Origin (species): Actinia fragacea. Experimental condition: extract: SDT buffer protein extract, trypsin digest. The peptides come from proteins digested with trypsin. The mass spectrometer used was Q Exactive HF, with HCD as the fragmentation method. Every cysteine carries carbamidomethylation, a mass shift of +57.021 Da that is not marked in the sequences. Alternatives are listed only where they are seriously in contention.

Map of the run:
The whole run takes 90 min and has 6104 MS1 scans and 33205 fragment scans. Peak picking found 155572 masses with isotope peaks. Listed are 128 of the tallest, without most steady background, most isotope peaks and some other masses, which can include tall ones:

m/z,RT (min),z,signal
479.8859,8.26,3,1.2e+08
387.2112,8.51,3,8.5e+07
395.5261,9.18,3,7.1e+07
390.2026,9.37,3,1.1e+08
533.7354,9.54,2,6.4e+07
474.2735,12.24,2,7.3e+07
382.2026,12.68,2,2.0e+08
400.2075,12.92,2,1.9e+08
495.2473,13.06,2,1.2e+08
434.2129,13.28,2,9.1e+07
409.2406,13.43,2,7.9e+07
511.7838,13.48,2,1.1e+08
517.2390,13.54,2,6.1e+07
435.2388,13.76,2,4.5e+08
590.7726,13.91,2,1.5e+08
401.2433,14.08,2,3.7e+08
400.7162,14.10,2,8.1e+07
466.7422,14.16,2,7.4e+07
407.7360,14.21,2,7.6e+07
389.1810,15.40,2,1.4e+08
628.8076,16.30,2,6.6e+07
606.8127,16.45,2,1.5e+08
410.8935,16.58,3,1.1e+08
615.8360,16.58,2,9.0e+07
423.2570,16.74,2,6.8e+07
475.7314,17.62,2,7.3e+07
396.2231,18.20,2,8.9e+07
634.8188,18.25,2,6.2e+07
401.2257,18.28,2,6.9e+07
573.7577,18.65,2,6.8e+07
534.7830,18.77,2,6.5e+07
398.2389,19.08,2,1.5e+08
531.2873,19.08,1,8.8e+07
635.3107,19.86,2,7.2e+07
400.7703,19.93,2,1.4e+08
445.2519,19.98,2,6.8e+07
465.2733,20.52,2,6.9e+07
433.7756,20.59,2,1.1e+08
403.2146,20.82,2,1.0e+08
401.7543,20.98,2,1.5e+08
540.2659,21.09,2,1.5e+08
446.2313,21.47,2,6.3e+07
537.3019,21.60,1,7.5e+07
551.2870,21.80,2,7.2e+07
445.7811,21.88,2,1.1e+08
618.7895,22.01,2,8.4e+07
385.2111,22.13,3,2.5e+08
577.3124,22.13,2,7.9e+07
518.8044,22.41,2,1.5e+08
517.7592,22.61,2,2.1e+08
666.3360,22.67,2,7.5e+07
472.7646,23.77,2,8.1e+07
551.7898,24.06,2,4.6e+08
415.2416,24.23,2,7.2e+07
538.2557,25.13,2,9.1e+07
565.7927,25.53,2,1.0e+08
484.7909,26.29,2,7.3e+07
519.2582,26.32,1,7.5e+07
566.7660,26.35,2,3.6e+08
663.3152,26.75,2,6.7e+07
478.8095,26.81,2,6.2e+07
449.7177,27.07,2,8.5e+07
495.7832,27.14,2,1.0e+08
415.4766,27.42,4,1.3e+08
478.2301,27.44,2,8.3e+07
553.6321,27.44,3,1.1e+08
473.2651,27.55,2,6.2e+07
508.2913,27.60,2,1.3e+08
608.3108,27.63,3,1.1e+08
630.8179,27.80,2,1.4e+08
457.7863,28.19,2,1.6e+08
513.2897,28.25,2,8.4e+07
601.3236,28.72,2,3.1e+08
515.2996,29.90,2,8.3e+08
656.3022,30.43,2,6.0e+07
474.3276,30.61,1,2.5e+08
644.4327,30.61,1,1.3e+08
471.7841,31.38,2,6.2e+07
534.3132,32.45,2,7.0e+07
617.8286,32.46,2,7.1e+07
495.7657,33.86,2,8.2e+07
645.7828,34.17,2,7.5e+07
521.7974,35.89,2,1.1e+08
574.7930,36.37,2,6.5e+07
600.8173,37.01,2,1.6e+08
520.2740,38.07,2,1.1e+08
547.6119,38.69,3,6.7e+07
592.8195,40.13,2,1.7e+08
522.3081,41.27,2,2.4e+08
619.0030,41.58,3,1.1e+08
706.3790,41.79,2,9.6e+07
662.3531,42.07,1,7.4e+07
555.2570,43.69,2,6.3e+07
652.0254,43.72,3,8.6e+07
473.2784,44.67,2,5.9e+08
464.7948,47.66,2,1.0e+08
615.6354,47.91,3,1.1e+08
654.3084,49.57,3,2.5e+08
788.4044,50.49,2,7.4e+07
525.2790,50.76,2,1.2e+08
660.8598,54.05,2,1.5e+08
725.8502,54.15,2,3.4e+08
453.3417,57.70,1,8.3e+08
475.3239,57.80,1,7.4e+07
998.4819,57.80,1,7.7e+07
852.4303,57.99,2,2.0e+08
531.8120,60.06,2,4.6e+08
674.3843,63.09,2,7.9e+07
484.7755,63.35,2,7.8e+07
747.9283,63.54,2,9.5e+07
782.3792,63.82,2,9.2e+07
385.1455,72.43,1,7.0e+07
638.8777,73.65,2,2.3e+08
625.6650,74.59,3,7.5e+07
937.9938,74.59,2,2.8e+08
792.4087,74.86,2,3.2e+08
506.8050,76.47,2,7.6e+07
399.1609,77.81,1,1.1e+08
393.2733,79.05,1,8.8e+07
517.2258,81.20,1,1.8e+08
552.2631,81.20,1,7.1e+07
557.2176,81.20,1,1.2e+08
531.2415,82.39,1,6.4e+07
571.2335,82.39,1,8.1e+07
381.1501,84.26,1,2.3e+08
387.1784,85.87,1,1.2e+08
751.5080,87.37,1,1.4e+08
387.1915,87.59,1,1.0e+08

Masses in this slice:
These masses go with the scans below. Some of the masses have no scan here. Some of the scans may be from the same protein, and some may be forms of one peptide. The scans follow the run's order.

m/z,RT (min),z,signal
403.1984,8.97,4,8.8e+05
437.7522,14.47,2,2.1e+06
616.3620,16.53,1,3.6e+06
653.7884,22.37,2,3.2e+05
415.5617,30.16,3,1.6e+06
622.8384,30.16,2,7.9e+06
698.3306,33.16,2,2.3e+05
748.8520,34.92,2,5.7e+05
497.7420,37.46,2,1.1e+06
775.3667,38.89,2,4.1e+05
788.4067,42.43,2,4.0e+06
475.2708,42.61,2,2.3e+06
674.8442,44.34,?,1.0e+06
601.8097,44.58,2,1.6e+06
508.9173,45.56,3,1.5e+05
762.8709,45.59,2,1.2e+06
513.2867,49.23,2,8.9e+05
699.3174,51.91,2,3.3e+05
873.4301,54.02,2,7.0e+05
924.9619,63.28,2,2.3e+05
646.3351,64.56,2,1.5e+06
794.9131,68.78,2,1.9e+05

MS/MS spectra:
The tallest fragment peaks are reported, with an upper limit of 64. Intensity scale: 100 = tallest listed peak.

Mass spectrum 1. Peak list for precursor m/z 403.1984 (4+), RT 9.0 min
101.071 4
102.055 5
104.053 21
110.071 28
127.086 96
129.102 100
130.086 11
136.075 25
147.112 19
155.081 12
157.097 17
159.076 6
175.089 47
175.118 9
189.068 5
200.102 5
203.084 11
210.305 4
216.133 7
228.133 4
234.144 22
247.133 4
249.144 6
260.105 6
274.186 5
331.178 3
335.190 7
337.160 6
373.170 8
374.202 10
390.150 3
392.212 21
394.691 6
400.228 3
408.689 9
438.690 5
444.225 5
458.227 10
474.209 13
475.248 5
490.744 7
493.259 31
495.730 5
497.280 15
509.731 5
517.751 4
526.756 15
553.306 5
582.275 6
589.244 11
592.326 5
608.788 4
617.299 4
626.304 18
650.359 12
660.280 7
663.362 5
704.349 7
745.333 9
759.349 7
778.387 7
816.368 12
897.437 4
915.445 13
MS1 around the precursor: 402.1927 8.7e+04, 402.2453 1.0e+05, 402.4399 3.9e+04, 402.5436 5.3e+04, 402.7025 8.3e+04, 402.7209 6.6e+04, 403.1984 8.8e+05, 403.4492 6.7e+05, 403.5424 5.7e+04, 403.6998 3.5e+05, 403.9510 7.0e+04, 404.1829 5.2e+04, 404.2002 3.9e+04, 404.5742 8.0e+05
Ions assigned: no assignments
Top hit: not identified

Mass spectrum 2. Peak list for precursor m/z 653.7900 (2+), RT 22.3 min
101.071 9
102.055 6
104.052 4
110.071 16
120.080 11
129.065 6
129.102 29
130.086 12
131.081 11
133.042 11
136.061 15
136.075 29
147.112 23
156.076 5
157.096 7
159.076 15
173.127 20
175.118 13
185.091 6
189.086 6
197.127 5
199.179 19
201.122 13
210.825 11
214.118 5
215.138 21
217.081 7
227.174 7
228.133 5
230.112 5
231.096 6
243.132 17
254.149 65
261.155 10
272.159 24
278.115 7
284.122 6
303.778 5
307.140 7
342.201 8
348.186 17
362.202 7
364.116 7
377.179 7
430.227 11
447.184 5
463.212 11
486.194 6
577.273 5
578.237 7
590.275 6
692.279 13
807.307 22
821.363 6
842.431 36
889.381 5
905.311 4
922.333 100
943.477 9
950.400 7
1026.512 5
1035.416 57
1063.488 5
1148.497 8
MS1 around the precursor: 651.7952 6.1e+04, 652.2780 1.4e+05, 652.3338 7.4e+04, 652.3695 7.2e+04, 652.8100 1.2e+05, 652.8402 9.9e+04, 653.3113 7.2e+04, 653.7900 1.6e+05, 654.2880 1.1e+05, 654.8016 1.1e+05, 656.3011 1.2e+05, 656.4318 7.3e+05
Ions assigned: 147.112 -> y1; 261.155 -> y2; 348.186 -> y3; 463.212 -> y4; 578.237 -> y5; 692.279 -> y6; 807.307 -> y7; 922.333 -> y8; 1035.416 -> y9; 1148.497 -> y10; 159.076 -> b2; 272.159 -> b3; 129.102 -> y1-18; 130.086 -> y1-17; 905.311 -> y8-17; 254.149 -> b3-18; 131.081 -> a2; 173.127 -> internal-SL-28; 199.179 -> internal-LL-28; 201.122 -> internal-SL; 227.174 -> internal-LL; 342.201 -> internal-LLD
Top hit: ASLLDDNDDSNK
Confidence in the match: 0.99
Alternative assignments: none in contention
Source protein: Talin-2-like (LOC116304195, A0A6P8IU60, Actinia tenebrosa)

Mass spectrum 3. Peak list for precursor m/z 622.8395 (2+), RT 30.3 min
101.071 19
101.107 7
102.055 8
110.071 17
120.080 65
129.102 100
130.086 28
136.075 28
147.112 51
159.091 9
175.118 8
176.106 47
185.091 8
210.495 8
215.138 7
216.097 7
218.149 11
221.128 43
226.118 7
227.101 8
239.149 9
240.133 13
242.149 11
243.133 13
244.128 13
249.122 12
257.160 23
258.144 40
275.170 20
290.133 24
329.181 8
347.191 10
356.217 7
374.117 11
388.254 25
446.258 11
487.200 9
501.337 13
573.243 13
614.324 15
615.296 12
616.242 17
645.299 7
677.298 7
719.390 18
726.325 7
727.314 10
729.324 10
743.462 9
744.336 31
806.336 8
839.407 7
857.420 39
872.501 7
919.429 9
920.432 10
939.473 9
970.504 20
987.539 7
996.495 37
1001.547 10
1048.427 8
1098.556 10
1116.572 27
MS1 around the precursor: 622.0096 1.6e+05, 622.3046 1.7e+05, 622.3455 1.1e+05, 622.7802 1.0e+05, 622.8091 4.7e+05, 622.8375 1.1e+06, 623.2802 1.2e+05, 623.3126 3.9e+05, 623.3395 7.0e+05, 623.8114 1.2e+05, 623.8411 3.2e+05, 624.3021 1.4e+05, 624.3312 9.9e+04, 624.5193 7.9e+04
Ions assigned: 147.112 -> y1; 275.170 -> y2; 388.254 -> y3; 501.337 -> y4; 872.501 -> y7; 1001.547 -> y8; 244.128 -> b2; 615.296 -> b5; 744.336 -> b6; 857.420 -> b7; 970.504 -> b8; 1098.556 -> b9; 129.102 -> y1-18; 130.086 -> y1-17; 257.160 -> y2-18; 258.144 -> y2-17; 226.118 -> b2-18; 726.325 -> b6-18; 839.407 -> b7-18; 614.324 -> precursor-17^2; 356.217 -> internal-LEL; 101.071 -> Imm-Q; 101.107 -> Imm-K; 102.055 -> Imm-E
Top hit: (+43.01)-SLELEEILQK
Confidence in the match: 0.85
Alternative assignments: another sequence or form (0.15)
Source protein: Phospholipase A-2-activating protein-like (LOC116308156, A0A6P8J418, Actinia tenebrosa)

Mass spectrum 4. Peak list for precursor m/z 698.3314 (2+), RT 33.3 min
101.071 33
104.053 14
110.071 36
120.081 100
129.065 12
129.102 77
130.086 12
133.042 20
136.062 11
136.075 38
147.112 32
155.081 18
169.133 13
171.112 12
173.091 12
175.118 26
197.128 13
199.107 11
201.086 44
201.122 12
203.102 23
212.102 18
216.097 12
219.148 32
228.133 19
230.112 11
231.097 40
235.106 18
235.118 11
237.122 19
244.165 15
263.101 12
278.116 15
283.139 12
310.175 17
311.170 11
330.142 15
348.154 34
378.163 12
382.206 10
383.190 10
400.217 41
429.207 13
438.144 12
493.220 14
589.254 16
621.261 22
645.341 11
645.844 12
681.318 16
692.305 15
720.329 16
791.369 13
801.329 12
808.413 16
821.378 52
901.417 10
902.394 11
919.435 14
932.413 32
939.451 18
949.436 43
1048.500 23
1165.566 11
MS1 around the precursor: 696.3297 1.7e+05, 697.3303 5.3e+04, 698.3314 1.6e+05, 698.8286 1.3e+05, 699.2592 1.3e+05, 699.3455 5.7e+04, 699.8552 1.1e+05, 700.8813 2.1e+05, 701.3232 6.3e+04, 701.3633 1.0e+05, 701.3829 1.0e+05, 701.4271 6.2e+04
Ions assigned: 147.112 -> y1; 621.261 -> y5; 720.329 -> y6; 821.378 -> y7; 949.436 -> y8; 1048.500 -> y9; 201.086 -> b2; 348.154 -> b3; 129.102 -> y1-18; 130.086 -> y1-17; 201.122 -> y2-17; 932.413 -> y8-17; 330.142 -> b3-18; 429.207 -> b4-18; 173.091 -> a2; 101.071 -> Imm-Q; 120.081 -> Imm-F; 133.042 -> Imm-C(cam)
Top hit: EAFVQTVCDQAK
Confidence in the match: 0.99
Alternative assignments: none in contention
Source protein: Alpha-mannosidase (LOC116289045, A0A6P8H8G1, Actinia tenebrosa)

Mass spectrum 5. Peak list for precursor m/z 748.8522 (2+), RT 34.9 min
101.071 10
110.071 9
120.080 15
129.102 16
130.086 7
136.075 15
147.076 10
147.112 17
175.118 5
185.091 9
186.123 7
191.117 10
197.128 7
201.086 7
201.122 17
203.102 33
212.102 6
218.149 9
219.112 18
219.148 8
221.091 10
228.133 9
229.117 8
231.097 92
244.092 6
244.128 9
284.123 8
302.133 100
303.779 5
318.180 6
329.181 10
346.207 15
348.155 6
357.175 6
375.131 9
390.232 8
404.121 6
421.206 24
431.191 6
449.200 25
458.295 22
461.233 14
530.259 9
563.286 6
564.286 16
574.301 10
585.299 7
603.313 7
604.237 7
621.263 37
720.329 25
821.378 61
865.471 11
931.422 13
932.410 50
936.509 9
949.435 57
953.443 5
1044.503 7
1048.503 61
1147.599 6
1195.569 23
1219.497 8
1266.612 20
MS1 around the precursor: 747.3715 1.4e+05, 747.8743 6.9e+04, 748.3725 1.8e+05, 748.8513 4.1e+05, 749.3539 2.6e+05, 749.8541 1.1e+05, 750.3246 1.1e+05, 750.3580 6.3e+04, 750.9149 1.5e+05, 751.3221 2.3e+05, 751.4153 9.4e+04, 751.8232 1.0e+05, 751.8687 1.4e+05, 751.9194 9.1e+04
Relative to scan 4, this peptide measures about 101.04 Da heavier. Recurring here: scan 4's y1, y5, y6, y7, y8 and y9. Shifted by that mass: scan 4's b2 to 302.133 (b3 here), b3 to 449.200 (b4 here).
Ions assigned: 147.112 -> y1; 218.149 -> y2; 346.207 -> y3; 461.233 -> y4; 621.263 -> y5; 720.329 -> y6; 821.378 -> y7; 949.435 -> y8; 1048.503 -> y9; 1195.569 -> y10; 1266.612 -> y11; 231.097 -> b2; 302.133 -> b3; 449.200 -> b4; 129.102 -> y1-18; 130.086 -> y1-17; 201.122 -> y2-17; 329.181 -> y3-17; 604.237 -> y5-17; 931.422 -> y8-18; 932.410 -> y8-17; 284.123 -> b3-18; 431.191 -> b4-18; 530.259 -> b5-18; 203.102 -> a2; 421.206 -> a4; 191.117 -> internal-AF-28; 201.086 -> internal-EA; 219.112 -> internal-AF; 228.133 -> internal-VQ; 244.092 -> internal-DQ; 318.180 -> internal-AFV; 348.155 -> internal-EAF; 375.131 -> internal-VCD; 404.121 -> internal-CDQ; 101.071 -> Imm-Q; 120.080 -> Imm-F
Top hit: TEAFVQTVCDQAK
Confidence in the match: 0.99
Alternative assignments: none in contention
Source protein: Alpha-mannosidase (LOC116289045, A0A6P8H8G1, Actinia tenebrosa)

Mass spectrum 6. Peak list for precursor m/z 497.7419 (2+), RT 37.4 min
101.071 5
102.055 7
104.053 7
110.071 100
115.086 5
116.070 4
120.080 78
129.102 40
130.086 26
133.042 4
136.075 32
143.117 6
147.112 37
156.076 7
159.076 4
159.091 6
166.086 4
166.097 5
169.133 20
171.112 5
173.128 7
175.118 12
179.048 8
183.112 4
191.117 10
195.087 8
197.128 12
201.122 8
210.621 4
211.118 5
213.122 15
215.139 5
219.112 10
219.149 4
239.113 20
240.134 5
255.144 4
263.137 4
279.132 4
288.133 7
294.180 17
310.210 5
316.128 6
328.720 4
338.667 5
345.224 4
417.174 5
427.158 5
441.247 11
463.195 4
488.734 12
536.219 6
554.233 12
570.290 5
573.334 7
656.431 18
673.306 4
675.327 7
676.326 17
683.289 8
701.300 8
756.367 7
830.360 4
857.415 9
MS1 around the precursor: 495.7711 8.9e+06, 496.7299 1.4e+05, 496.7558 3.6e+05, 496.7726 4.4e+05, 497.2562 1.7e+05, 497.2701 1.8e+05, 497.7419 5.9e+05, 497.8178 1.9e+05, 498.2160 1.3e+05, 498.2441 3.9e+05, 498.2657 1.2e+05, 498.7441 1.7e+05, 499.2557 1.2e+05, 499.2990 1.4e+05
Ions assigned: 147.112 -> y1; 294.180 -> y2; 441.247 -> y3; 570.290 -> y4; 756.367 -> y5; 857.415 -> y6; 239.113 -> b2; 554.233 -> b4; 701.300 -> b5; 129.102 -> y1-18; 130.086 -> y1-17; 536.219 -> b4-18; 683.289 -> b5-18; 830.360 -> b6-18; 211.118 -> a2; 673.306 -> a5; 488.734 -> precursor-18^2; 288.133 -> internal-TW; 316.128 -> internal-WE; 417.174 -> internal-TWE; 463.195 -> internal-WEF; 102.055 -> Imm-E; 110.071 -> Imm-H; 120.080 -> Imm-F; 159.091 -> Imm-W
Top hit: HTWEFFK
Confidence in the match: 0.99
Alternative assignments: none in contention
Source protein: Uncharacterized protein LOC116297746 (LOC116297746, A0A6P8I265, Actinia tenebrosa)

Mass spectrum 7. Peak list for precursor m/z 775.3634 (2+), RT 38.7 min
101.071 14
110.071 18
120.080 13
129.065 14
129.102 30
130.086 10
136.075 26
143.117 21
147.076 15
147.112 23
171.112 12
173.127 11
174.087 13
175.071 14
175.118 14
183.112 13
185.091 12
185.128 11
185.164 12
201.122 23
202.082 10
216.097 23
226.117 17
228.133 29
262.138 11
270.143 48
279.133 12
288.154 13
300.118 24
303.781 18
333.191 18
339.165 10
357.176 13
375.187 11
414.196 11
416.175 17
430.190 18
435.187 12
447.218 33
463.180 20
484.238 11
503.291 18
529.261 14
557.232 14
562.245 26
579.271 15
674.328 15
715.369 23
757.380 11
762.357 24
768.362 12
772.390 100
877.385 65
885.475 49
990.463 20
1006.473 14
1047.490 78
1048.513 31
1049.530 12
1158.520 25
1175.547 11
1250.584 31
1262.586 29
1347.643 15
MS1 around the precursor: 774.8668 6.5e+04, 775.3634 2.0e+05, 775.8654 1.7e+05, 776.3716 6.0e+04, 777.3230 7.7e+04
Ions assigned: 147.112 -> y1; 262.138 -> y2; 447.218 -> y4; 562.245 -> y5; 762.357 -> y7; 877.385 -> y8; 990.463 -> y9; 1047.490 -> y10; 1175.547 -> y11; 1262.586 -> y12; 175.071 -> b2; 288.154 -> b3; 375.187 -> b4; 129.102 -> y1-18; 130.086 -> y1-17; 430.190 -> y4-17; 1158.520 -> y11-17; 579.271 -> y11-18^2; 270.143 -> b3-18; 357.176 -> b4-18; 147.076 -> a2; 414.196 -> internal-QGID; 101.071 -> Imm-Q
Top hit: SSLSQGIDSIDNADK
Confidence in the match: 0.90
Alternative assignments: none in contention
Source protein: Talin-2-like (LOC116304195, A0A6P8IU60, Actinia tenebrosa)

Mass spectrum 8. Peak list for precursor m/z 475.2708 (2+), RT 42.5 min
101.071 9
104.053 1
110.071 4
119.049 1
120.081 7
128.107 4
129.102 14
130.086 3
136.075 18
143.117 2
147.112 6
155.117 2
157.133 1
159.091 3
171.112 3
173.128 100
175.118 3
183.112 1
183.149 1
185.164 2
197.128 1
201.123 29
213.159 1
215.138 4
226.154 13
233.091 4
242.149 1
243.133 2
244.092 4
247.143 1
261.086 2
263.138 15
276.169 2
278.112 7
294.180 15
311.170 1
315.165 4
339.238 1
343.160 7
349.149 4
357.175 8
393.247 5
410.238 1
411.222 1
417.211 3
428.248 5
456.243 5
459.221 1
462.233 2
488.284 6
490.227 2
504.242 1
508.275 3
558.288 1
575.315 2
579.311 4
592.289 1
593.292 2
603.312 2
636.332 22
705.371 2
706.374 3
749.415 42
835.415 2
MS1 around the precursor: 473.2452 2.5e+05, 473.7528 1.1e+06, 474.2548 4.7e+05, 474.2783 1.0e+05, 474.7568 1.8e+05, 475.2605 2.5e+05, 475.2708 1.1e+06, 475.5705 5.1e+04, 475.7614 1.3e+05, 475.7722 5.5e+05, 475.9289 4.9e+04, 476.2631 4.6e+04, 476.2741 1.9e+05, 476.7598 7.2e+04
Ions assigned: 147.112 -> y1; 294.180 -> y2; 393.247 -> y3; 508.275 -> y4; 579.311 -> y5; 636.332 -> y6; 749.415 -> y7; 201.123 -> b2; 129.102 -> y1-18; 130.086 -> y1-17; 276.169 -> y2-18; 183.112 -> b2-18; 173.128 -> a2; 143.117 -> internal-LG-28; 171.112 -> internal-LG; 185.164 -> internal-VL-28; 213.159 -> internal-VL; 242.149 -> internal-LGA; 244.092 -> internal-GAD; 247.143 -> internal-VF; 343.160 -> internal-GADV; 357.175 -> internal-LGAD; 120.081 -> Imm-F
Top hit: TVLGADVFK
Confidence in the match: 0.99
Alternative assignments: none in contention
Source protein: Uncharacterized protein LOC116297746 (LOC116297746, A0A6P8I265, Actinia tenebrosa)

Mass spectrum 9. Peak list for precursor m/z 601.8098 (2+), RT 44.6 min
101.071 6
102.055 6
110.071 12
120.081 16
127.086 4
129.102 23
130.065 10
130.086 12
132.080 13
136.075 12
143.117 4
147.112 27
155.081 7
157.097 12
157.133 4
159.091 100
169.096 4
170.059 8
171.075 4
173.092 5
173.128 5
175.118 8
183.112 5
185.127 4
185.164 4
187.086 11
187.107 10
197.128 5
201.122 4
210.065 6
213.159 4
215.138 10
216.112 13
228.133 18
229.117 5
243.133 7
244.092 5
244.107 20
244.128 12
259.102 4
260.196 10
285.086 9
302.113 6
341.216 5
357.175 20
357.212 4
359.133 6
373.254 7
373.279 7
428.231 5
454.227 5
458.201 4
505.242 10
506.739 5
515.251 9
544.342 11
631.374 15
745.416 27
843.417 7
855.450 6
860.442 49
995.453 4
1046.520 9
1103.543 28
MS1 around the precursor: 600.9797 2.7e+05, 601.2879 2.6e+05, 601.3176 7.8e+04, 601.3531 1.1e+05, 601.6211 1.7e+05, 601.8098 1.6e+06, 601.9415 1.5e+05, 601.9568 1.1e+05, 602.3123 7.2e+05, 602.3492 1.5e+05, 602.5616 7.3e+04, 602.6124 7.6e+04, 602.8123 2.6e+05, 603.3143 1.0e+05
Ions assigned: 147.112 -> y1; 260.196 -> y2; 373.279 -> y3; 544.342 -> y5; 631.374 -> y6; 745.416 -> y7; 860.442 -> y8; 1046.520 -> y9; 1103.543 -> y10; 157.097 -> b2; 458.201 -> b4; 130.086 -> y1-17; 843.417 -> y8-17; 515.251 -> y9-17^2; 129.102 -> a2; 216.112 -> internal-GW-28; 228.133 -> internal-NL; 244.107 -> internal-GW; 259.102 -> internal-NSG; 302.113 -> internal-WD; 341.216 -> internal-NLL; 359.133 -> internal-GWD; 159.091 -> Imm-W
Top hit: VGWDNSGNLLK
Confidence in the match: 0.99
Alternative assignments: none in contention
Source protein: Uncharacterized protein LOC116297746 (LOC116297746, A0A6P8I265, Actinia tenebrosa)

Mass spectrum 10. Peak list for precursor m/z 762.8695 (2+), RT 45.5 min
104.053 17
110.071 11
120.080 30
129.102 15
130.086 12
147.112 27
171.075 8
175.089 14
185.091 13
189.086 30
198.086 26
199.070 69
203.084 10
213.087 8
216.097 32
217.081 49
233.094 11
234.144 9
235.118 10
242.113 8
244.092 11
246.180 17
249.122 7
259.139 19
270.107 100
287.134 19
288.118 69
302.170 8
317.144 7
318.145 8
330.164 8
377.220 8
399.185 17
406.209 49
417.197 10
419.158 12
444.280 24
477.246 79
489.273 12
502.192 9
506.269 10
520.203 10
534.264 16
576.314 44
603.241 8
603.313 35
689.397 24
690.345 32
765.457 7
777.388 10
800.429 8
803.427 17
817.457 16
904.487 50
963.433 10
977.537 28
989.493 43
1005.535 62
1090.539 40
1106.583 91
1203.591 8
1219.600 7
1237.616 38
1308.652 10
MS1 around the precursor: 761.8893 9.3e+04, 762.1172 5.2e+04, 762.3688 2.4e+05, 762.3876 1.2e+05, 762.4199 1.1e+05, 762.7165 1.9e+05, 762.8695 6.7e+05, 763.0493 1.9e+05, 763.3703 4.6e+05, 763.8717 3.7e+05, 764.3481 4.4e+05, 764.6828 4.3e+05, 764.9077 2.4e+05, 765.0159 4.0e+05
Ions assigned: 147.112 -> y1; 246.180 -> y2; 406.209 -> y3; 477.246 -> y4; 576.314 -> y5; 689.397 -> y6; 817.457 -> y7; 904.487 -> y8; 1005.535 -> y9; 1106.583 -> y10; 1237.616 -> y11; 1308.652 -> y12; 217.081 -> b2; 288.118 -> b3; 419.158 -> b4; 520.203 -> b5; 129.102 -> y1-18; 130.086 -> y1-17; 800.429 -> y7-17; 1219.600 -> y11-18; 199.070 -> b2-18; 270.107 -> b3-18; 502.192 -> b5-18; 603.241 -> b6-18; 189.086 -> a2; 175.089 -> internal-AM-28; 198.086 -> internal-SQ-18; 203.084 -> internal-AM; 216.097 -> internal-SQ; 233.094 -> internal-MT; 317.144 -> internal-TSQ; 104.053 -> Imm-M
Top hit: DTAMTTSQLVACVK
Confidence in the match: 0.99
Alternative assignments: none in contention
Source protein: Talin-2-like (LOC116304195, A0A6P8IU60, Actinia tenebrosa)

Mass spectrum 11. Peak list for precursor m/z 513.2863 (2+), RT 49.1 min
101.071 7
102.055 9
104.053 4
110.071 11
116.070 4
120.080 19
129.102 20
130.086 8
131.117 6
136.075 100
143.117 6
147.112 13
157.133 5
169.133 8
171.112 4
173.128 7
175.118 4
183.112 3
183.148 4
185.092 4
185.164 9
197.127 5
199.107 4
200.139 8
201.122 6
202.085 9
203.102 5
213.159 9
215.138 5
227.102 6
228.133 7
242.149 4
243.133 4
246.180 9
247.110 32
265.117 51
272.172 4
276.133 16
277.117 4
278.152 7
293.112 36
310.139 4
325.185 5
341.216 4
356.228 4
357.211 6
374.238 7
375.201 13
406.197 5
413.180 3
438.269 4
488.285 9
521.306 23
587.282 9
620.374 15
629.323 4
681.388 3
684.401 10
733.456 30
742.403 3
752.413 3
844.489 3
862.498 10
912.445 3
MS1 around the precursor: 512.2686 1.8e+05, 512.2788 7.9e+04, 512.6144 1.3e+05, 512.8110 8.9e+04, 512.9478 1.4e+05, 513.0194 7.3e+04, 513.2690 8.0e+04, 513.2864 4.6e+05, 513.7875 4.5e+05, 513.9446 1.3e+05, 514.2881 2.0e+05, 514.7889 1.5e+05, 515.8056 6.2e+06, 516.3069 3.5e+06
Ions assigned: 147.112 -> y1; 246.180 -> y2; 374.238 -> y3; 521.306 -> y4; 620.374 -> y5; 733.456 -> y6; 862.498 -> y7; 293.112 -> b2; 406.197 -> b3; 129.102 -> y1-18; 130.086 -> y1-17; 356.228 -> y3-18; 357.211 -> y3-17; 844.489 -> y7-18; 265.117 -> a2; 185.164 -> internal-LV-28; 200.139 -> internal-QV-28; 213.159 -> internal-LV; 215.138 -> internal-EL-28; 228.133 -> internal-QV; 243.133 -> internal-EL; 276.133 -> internal-FQ; 375.201 -> internal-VFQ; 488.285 -> internal-LVFQ; 101.071 -> Imm-Q; 102.055 -> Imm-E; 120.080 -> Imm-F; 136.075 -> Imm-Y
Top hit: YELVFQVK
Confidence in the match: 0.99
Alternative assignments: none in contention
Source protein: Alpha-mannosidase (LOC116289045, A0A6P8H8G1, Actinia tenebrosa)

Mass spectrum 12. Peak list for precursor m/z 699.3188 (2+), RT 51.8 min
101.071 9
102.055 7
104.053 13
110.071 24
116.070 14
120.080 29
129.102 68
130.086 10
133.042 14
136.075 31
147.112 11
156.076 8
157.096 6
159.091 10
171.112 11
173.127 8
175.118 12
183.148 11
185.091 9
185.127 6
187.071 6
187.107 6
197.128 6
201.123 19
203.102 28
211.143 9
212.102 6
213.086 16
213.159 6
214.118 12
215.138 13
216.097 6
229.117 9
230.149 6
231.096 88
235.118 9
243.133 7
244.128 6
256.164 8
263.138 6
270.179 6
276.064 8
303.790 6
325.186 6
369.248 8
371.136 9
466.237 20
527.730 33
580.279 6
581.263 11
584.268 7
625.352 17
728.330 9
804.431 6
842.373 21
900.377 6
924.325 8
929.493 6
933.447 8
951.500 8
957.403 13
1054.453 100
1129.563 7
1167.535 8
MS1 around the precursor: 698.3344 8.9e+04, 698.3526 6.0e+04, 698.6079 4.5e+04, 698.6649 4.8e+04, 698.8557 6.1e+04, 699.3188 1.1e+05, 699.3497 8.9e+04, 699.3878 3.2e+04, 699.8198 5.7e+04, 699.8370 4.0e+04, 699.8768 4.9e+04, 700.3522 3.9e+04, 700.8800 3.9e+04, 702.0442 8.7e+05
Ions assigned: 175.118 -> y1; 466.237 -> y4; 581.263 -> y5; 728.330 -> y6; 842.373 -> y7; 957.403 -> y8; 1054.453 -> y9; 527.730 -> y9^2; 1167.535 -> y10; 584.268 -> y10^2; 231.096 -> b2; 213.086 -> b2-18; 203.102 -> a2; 183.148 -> internal-LP-28; 211.143 -> internal-LP; 215.138 -> internal-EL-28; 243.133 -> internal-EL; 102.055 -> Imm-E; 120.080 -> Imm-F
Top hit: TELPDNFDFSGR
Confidence in the match: 0.99
Alternative assignments: none in contention
Source protein: Uncharacterized protein LOC116297746 (LOC116297746, A0A6P8I265, Actinia tenebrosa)

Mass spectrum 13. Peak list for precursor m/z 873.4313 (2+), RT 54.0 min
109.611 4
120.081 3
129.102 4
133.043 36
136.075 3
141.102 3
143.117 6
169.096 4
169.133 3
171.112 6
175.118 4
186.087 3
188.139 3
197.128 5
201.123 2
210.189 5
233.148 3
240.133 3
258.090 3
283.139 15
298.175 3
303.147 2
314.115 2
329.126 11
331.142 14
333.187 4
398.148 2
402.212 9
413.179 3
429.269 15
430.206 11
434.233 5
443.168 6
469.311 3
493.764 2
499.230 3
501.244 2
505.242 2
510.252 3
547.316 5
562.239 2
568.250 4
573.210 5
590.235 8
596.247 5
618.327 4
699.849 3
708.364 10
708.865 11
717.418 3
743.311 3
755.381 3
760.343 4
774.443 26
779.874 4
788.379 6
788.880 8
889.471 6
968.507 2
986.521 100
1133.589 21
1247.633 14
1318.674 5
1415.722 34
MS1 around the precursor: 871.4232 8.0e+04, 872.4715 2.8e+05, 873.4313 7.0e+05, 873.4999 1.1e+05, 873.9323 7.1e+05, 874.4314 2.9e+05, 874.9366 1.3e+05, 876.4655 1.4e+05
Ions assigned: 175.118 -> y1; 333.187 -> y3; 434.233 -> y4; 547.316 -> y5; 717.418 -> y7; 774.443 -> y8; 889.471 -> y9; 986.521 -> y10; 493.764 -> y10^2; 1133.589 -> y11; 1247.633 -> y12; 1318.674 -> y13; 1415.722 -> y14; 708.364 -> y14^2; 788.379 -> y15^2; 171.112 -> b2; 331.142 -> b3; 499.230 -> b5; 760.343 -> b7; 968.507 -> y10-18; 699.849 -> y14-17^2; 596.247 -> b6-17; 743.311 -> b7-17; 143.117 -> a2; 303.147 -> a3; 141.102 -> internal-PA-28; 169.096 -> internal-PA; 186.087 -> internal-AN; 258.090 -> internal-CP; 283.139 -> internal-PAN; 329.126 -> internal-CPA; 430.206 -> internal-PANF; 443.168 -> internal-CPAN; 120.081 -> Imm-F; 133.043 -> Imm-C(cam); 708.865 -> y14^2+i; 788.880 -> y15^2+i
Top hit: AVCPANFPDGGILTASR
Confidence in the match: 0.99
Alternative assignments: none in contention
Source protein: Phospholipase A-2-activating protein-like (LOC116308156, A0A6P8J418, Actinia tenebrosa)

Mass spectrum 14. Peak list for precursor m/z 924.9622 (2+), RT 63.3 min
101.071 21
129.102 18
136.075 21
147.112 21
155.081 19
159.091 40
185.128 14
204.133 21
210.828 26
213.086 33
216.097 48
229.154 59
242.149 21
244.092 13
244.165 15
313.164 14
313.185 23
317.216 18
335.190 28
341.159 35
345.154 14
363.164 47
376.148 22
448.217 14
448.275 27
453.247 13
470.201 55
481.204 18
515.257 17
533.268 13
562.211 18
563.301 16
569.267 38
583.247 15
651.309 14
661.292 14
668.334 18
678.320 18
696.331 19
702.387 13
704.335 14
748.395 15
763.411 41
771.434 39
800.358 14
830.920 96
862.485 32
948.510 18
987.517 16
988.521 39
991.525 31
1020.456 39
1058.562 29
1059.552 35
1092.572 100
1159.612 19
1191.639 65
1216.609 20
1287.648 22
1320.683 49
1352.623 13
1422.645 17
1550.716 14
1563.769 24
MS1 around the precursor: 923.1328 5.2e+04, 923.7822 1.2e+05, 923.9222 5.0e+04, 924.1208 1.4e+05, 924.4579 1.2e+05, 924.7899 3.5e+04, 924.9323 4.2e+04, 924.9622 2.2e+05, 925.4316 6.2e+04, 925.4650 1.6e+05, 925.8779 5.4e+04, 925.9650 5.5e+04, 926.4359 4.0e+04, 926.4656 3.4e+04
Ions assigned: 147.112 -> y1; 204.133 -> y2; 317.216 -> y3; 748.395 -> y7; 948.510 -> y9; 1422.645 -> y13; 1550.716 -> y15; 185.128 -> b2; 129.102 -> y1-18; 1058.562 -> y10-18; 1059.552 -> y10-17; 101.071 -> Imm-Q
Top hit: LAIGAADCQSLMSNVLGK picked at isotope +1
Confidence in the match: 0.65
Alternative assignments: LAIGAADCQ(+0.98)SLMSNVLGK (0.20); another sequence or form (0.15)
Either deamidation, or the instrument picked a heavier isotope.
Source protein: Alpha-mannosidase (LOC116289045, A0A6P8H8G1, Actinia tenebrosa)

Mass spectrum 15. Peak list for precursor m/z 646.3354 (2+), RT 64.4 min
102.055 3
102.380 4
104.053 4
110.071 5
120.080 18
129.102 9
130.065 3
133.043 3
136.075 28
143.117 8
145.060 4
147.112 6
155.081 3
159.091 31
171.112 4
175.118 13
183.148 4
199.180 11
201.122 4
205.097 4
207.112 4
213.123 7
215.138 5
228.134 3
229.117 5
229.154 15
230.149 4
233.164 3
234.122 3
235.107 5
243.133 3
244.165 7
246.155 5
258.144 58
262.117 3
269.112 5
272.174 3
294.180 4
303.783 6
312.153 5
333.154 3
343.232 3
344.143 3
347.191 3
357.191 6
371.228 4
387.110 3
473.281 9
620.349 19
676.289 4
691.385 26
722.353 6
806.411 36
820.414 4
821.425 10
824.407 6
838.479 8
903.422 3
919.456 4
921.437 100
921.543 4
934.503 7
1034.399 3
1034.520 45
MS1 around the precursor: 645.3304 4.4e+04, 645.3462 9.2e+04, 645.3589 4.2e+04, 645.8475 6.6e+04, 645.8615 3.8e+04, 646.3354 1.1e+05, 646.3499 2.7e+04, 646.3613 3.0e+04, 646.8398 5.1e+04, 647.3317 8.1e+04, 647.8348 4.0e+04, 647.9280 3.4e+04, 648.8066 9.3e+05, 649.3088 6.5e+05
Ions assigned: 175.118 -> y1; 246.155 -> y2; 473.281 -> y4; 620.349 -> y5; 691.385 -> y6; 806.411 -> y7; 921.437 -> y8; 1034.520 -> y9; 145.060 -> b2; 258.144 -> b3; 371.228 -> b4; 903.422 -> y8-18; 230.149 -> a3; 343.232 -> a4; 143.117 -> internal-GL-28; 171.112 -> internal-GL; 201.122 -> internal-ID-28; 228.134 -> internal-NL; 229.117 -> internal-ID; 234.122 -> internal-FN-28; 262.117 -> internal-FN; 333.154 -> internal-AFN; 344.143 -> internal-IDD; 120.080 -> Imm-F
Top hit: SGLIDDAFNLAR
Confidence in the match: 0.99
Alternative assignments: none in contention
Source protein: Uncharacterized protein LOC116297746 (LOC116297746, A0A6P8I265, Actinia tenebrosa)

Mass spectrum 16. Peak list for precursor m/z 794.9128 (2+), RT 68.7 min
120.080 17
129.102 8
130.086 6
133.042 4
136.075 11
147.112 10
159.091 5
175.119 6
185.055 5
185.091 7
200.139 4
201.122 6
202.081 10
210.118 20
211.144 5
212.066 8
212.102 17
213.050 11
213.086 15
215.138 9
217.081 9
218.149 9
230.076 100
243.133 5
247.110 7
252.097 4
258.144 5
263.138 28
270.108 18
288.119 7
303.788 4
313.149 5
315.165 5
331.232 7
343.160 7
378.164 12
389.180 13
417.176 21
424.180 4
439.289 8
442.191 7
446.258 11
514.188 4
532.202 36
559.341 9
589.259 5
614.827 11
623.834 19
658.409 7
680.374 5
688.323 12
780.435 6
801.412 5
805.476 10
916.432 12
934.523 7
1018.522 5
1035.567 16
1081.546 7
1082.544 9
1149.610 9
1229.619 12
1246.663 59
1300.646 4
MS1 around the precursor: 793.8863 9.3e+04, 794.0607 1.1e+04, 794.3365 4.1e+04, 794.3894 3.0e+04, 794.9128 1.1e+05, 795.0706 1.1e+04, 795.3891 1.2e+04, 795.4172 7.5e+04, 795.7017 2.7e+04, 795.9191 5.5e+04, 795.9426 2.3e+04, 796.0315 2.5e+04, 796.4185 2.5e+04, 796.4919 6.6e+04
Ions assigned: no assignments
Top hit: not identified

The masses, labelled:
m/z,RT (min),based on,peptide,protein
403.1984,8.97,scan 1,not assigned,-
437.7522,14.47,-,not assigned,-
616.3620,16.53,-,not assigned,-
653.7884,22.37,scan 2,ASLLDDNDDSNK,Talin-2-like (A0A6P8IU60)
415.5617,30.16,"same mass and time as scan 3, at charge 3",(+43.01)-SLELEEILQK,Phospholipase A-2-activating protein-like (A0A6P8J418)
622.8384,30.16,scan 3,(+43.01)-SLELEEILQK,Phospholipase A-2-activating protein-like (A0A6P8J418)
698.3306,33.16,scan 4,EAFVQTVCDQAK,Alpha-mannosidase (A0A6P8H8G1)
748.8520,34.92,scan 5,TEAFVQTVCDQAK,Alpha-mannosidase (A0A6P8H8G1)
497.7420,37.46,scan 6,HTWEFFK,Uncharacterized protein LOC116297746 (A0A6P8I265)
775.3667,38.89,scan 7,SSLSQGIDSIDNADK,Talin-2-like (A0A6P8IU60)
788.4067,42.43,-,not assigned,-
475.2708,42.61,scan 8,TVLGADVFK,Uncharacterized protein LOC116297746 (A0A6P8I265)
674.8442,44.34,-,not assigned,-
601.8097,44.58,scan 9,VGWDNSGNLLK,Uncharacterized protein LOC116297746 (A0A6P8I265)
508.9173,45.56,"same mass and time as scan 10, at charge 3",DTAMTTSQLVACVK,Talin-2-like (A0A6P8IU60)
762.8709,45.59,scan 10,DTAMTTSQLVACVK,Talin-2-like (A0A6P8IU60)
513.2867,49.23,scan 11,YELVFQVK,Alpha-mannosidase (A0A6P8H8G1)
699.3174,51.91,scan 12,TELPDNFDFSGR,Uncharacterized protein LOC116297746 (A0A6P8I265)
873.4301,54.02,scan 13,AVCPANFPDGGILTASR,Phospholipase A-2-activating protein-like (A0A6P8J418)
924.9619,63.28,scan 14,LAIGAADCQSLMSNVLGK picked at isotope +1 (uncertain),Alpha-mannosidase (A0A6P8H8G1)
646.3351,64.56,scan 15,SGLIDDAFNLAR,Uncharacterized protein LOC116297746 (A0A6P8I265)
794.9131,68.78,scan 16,not assigned,-

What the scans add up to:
- Scans 2, 7 and 10: 3 peptides of Talin-2-like (LOC116304195, A0A6P8IU60, Actinia tenebrosa). These scans cover residues 517-531, 615-626 and 730-743 of its 2562 residues.
- Scans 3 and 13: 2 peptides of Phospholipase A-2-activating protein-like (LOC116308156, A0A6P8J418, Actinia tenebrosa). These scans cover residues 18-34 and 785-794 of its 817 residues.
- Scans 4, 5, 11 and 14: 4 peptides of Alpha-mannosidase (LOC116289045, A0A6P8H8G1, Actinia tenebrosa). These scans cover residues 270-282, 434-451 and 546-553 of its 1006 residues.
- Scans 6, 8, 9, 12 and 15: 5 peptides of Uncharacterized protein LOC116297746 (LOC116297746, A0A6P8I265, Actinia tenebrosa). These scans cover residues 42-53, 423-431, 594-605, 668-678 and 803-809 of its 1896 residues.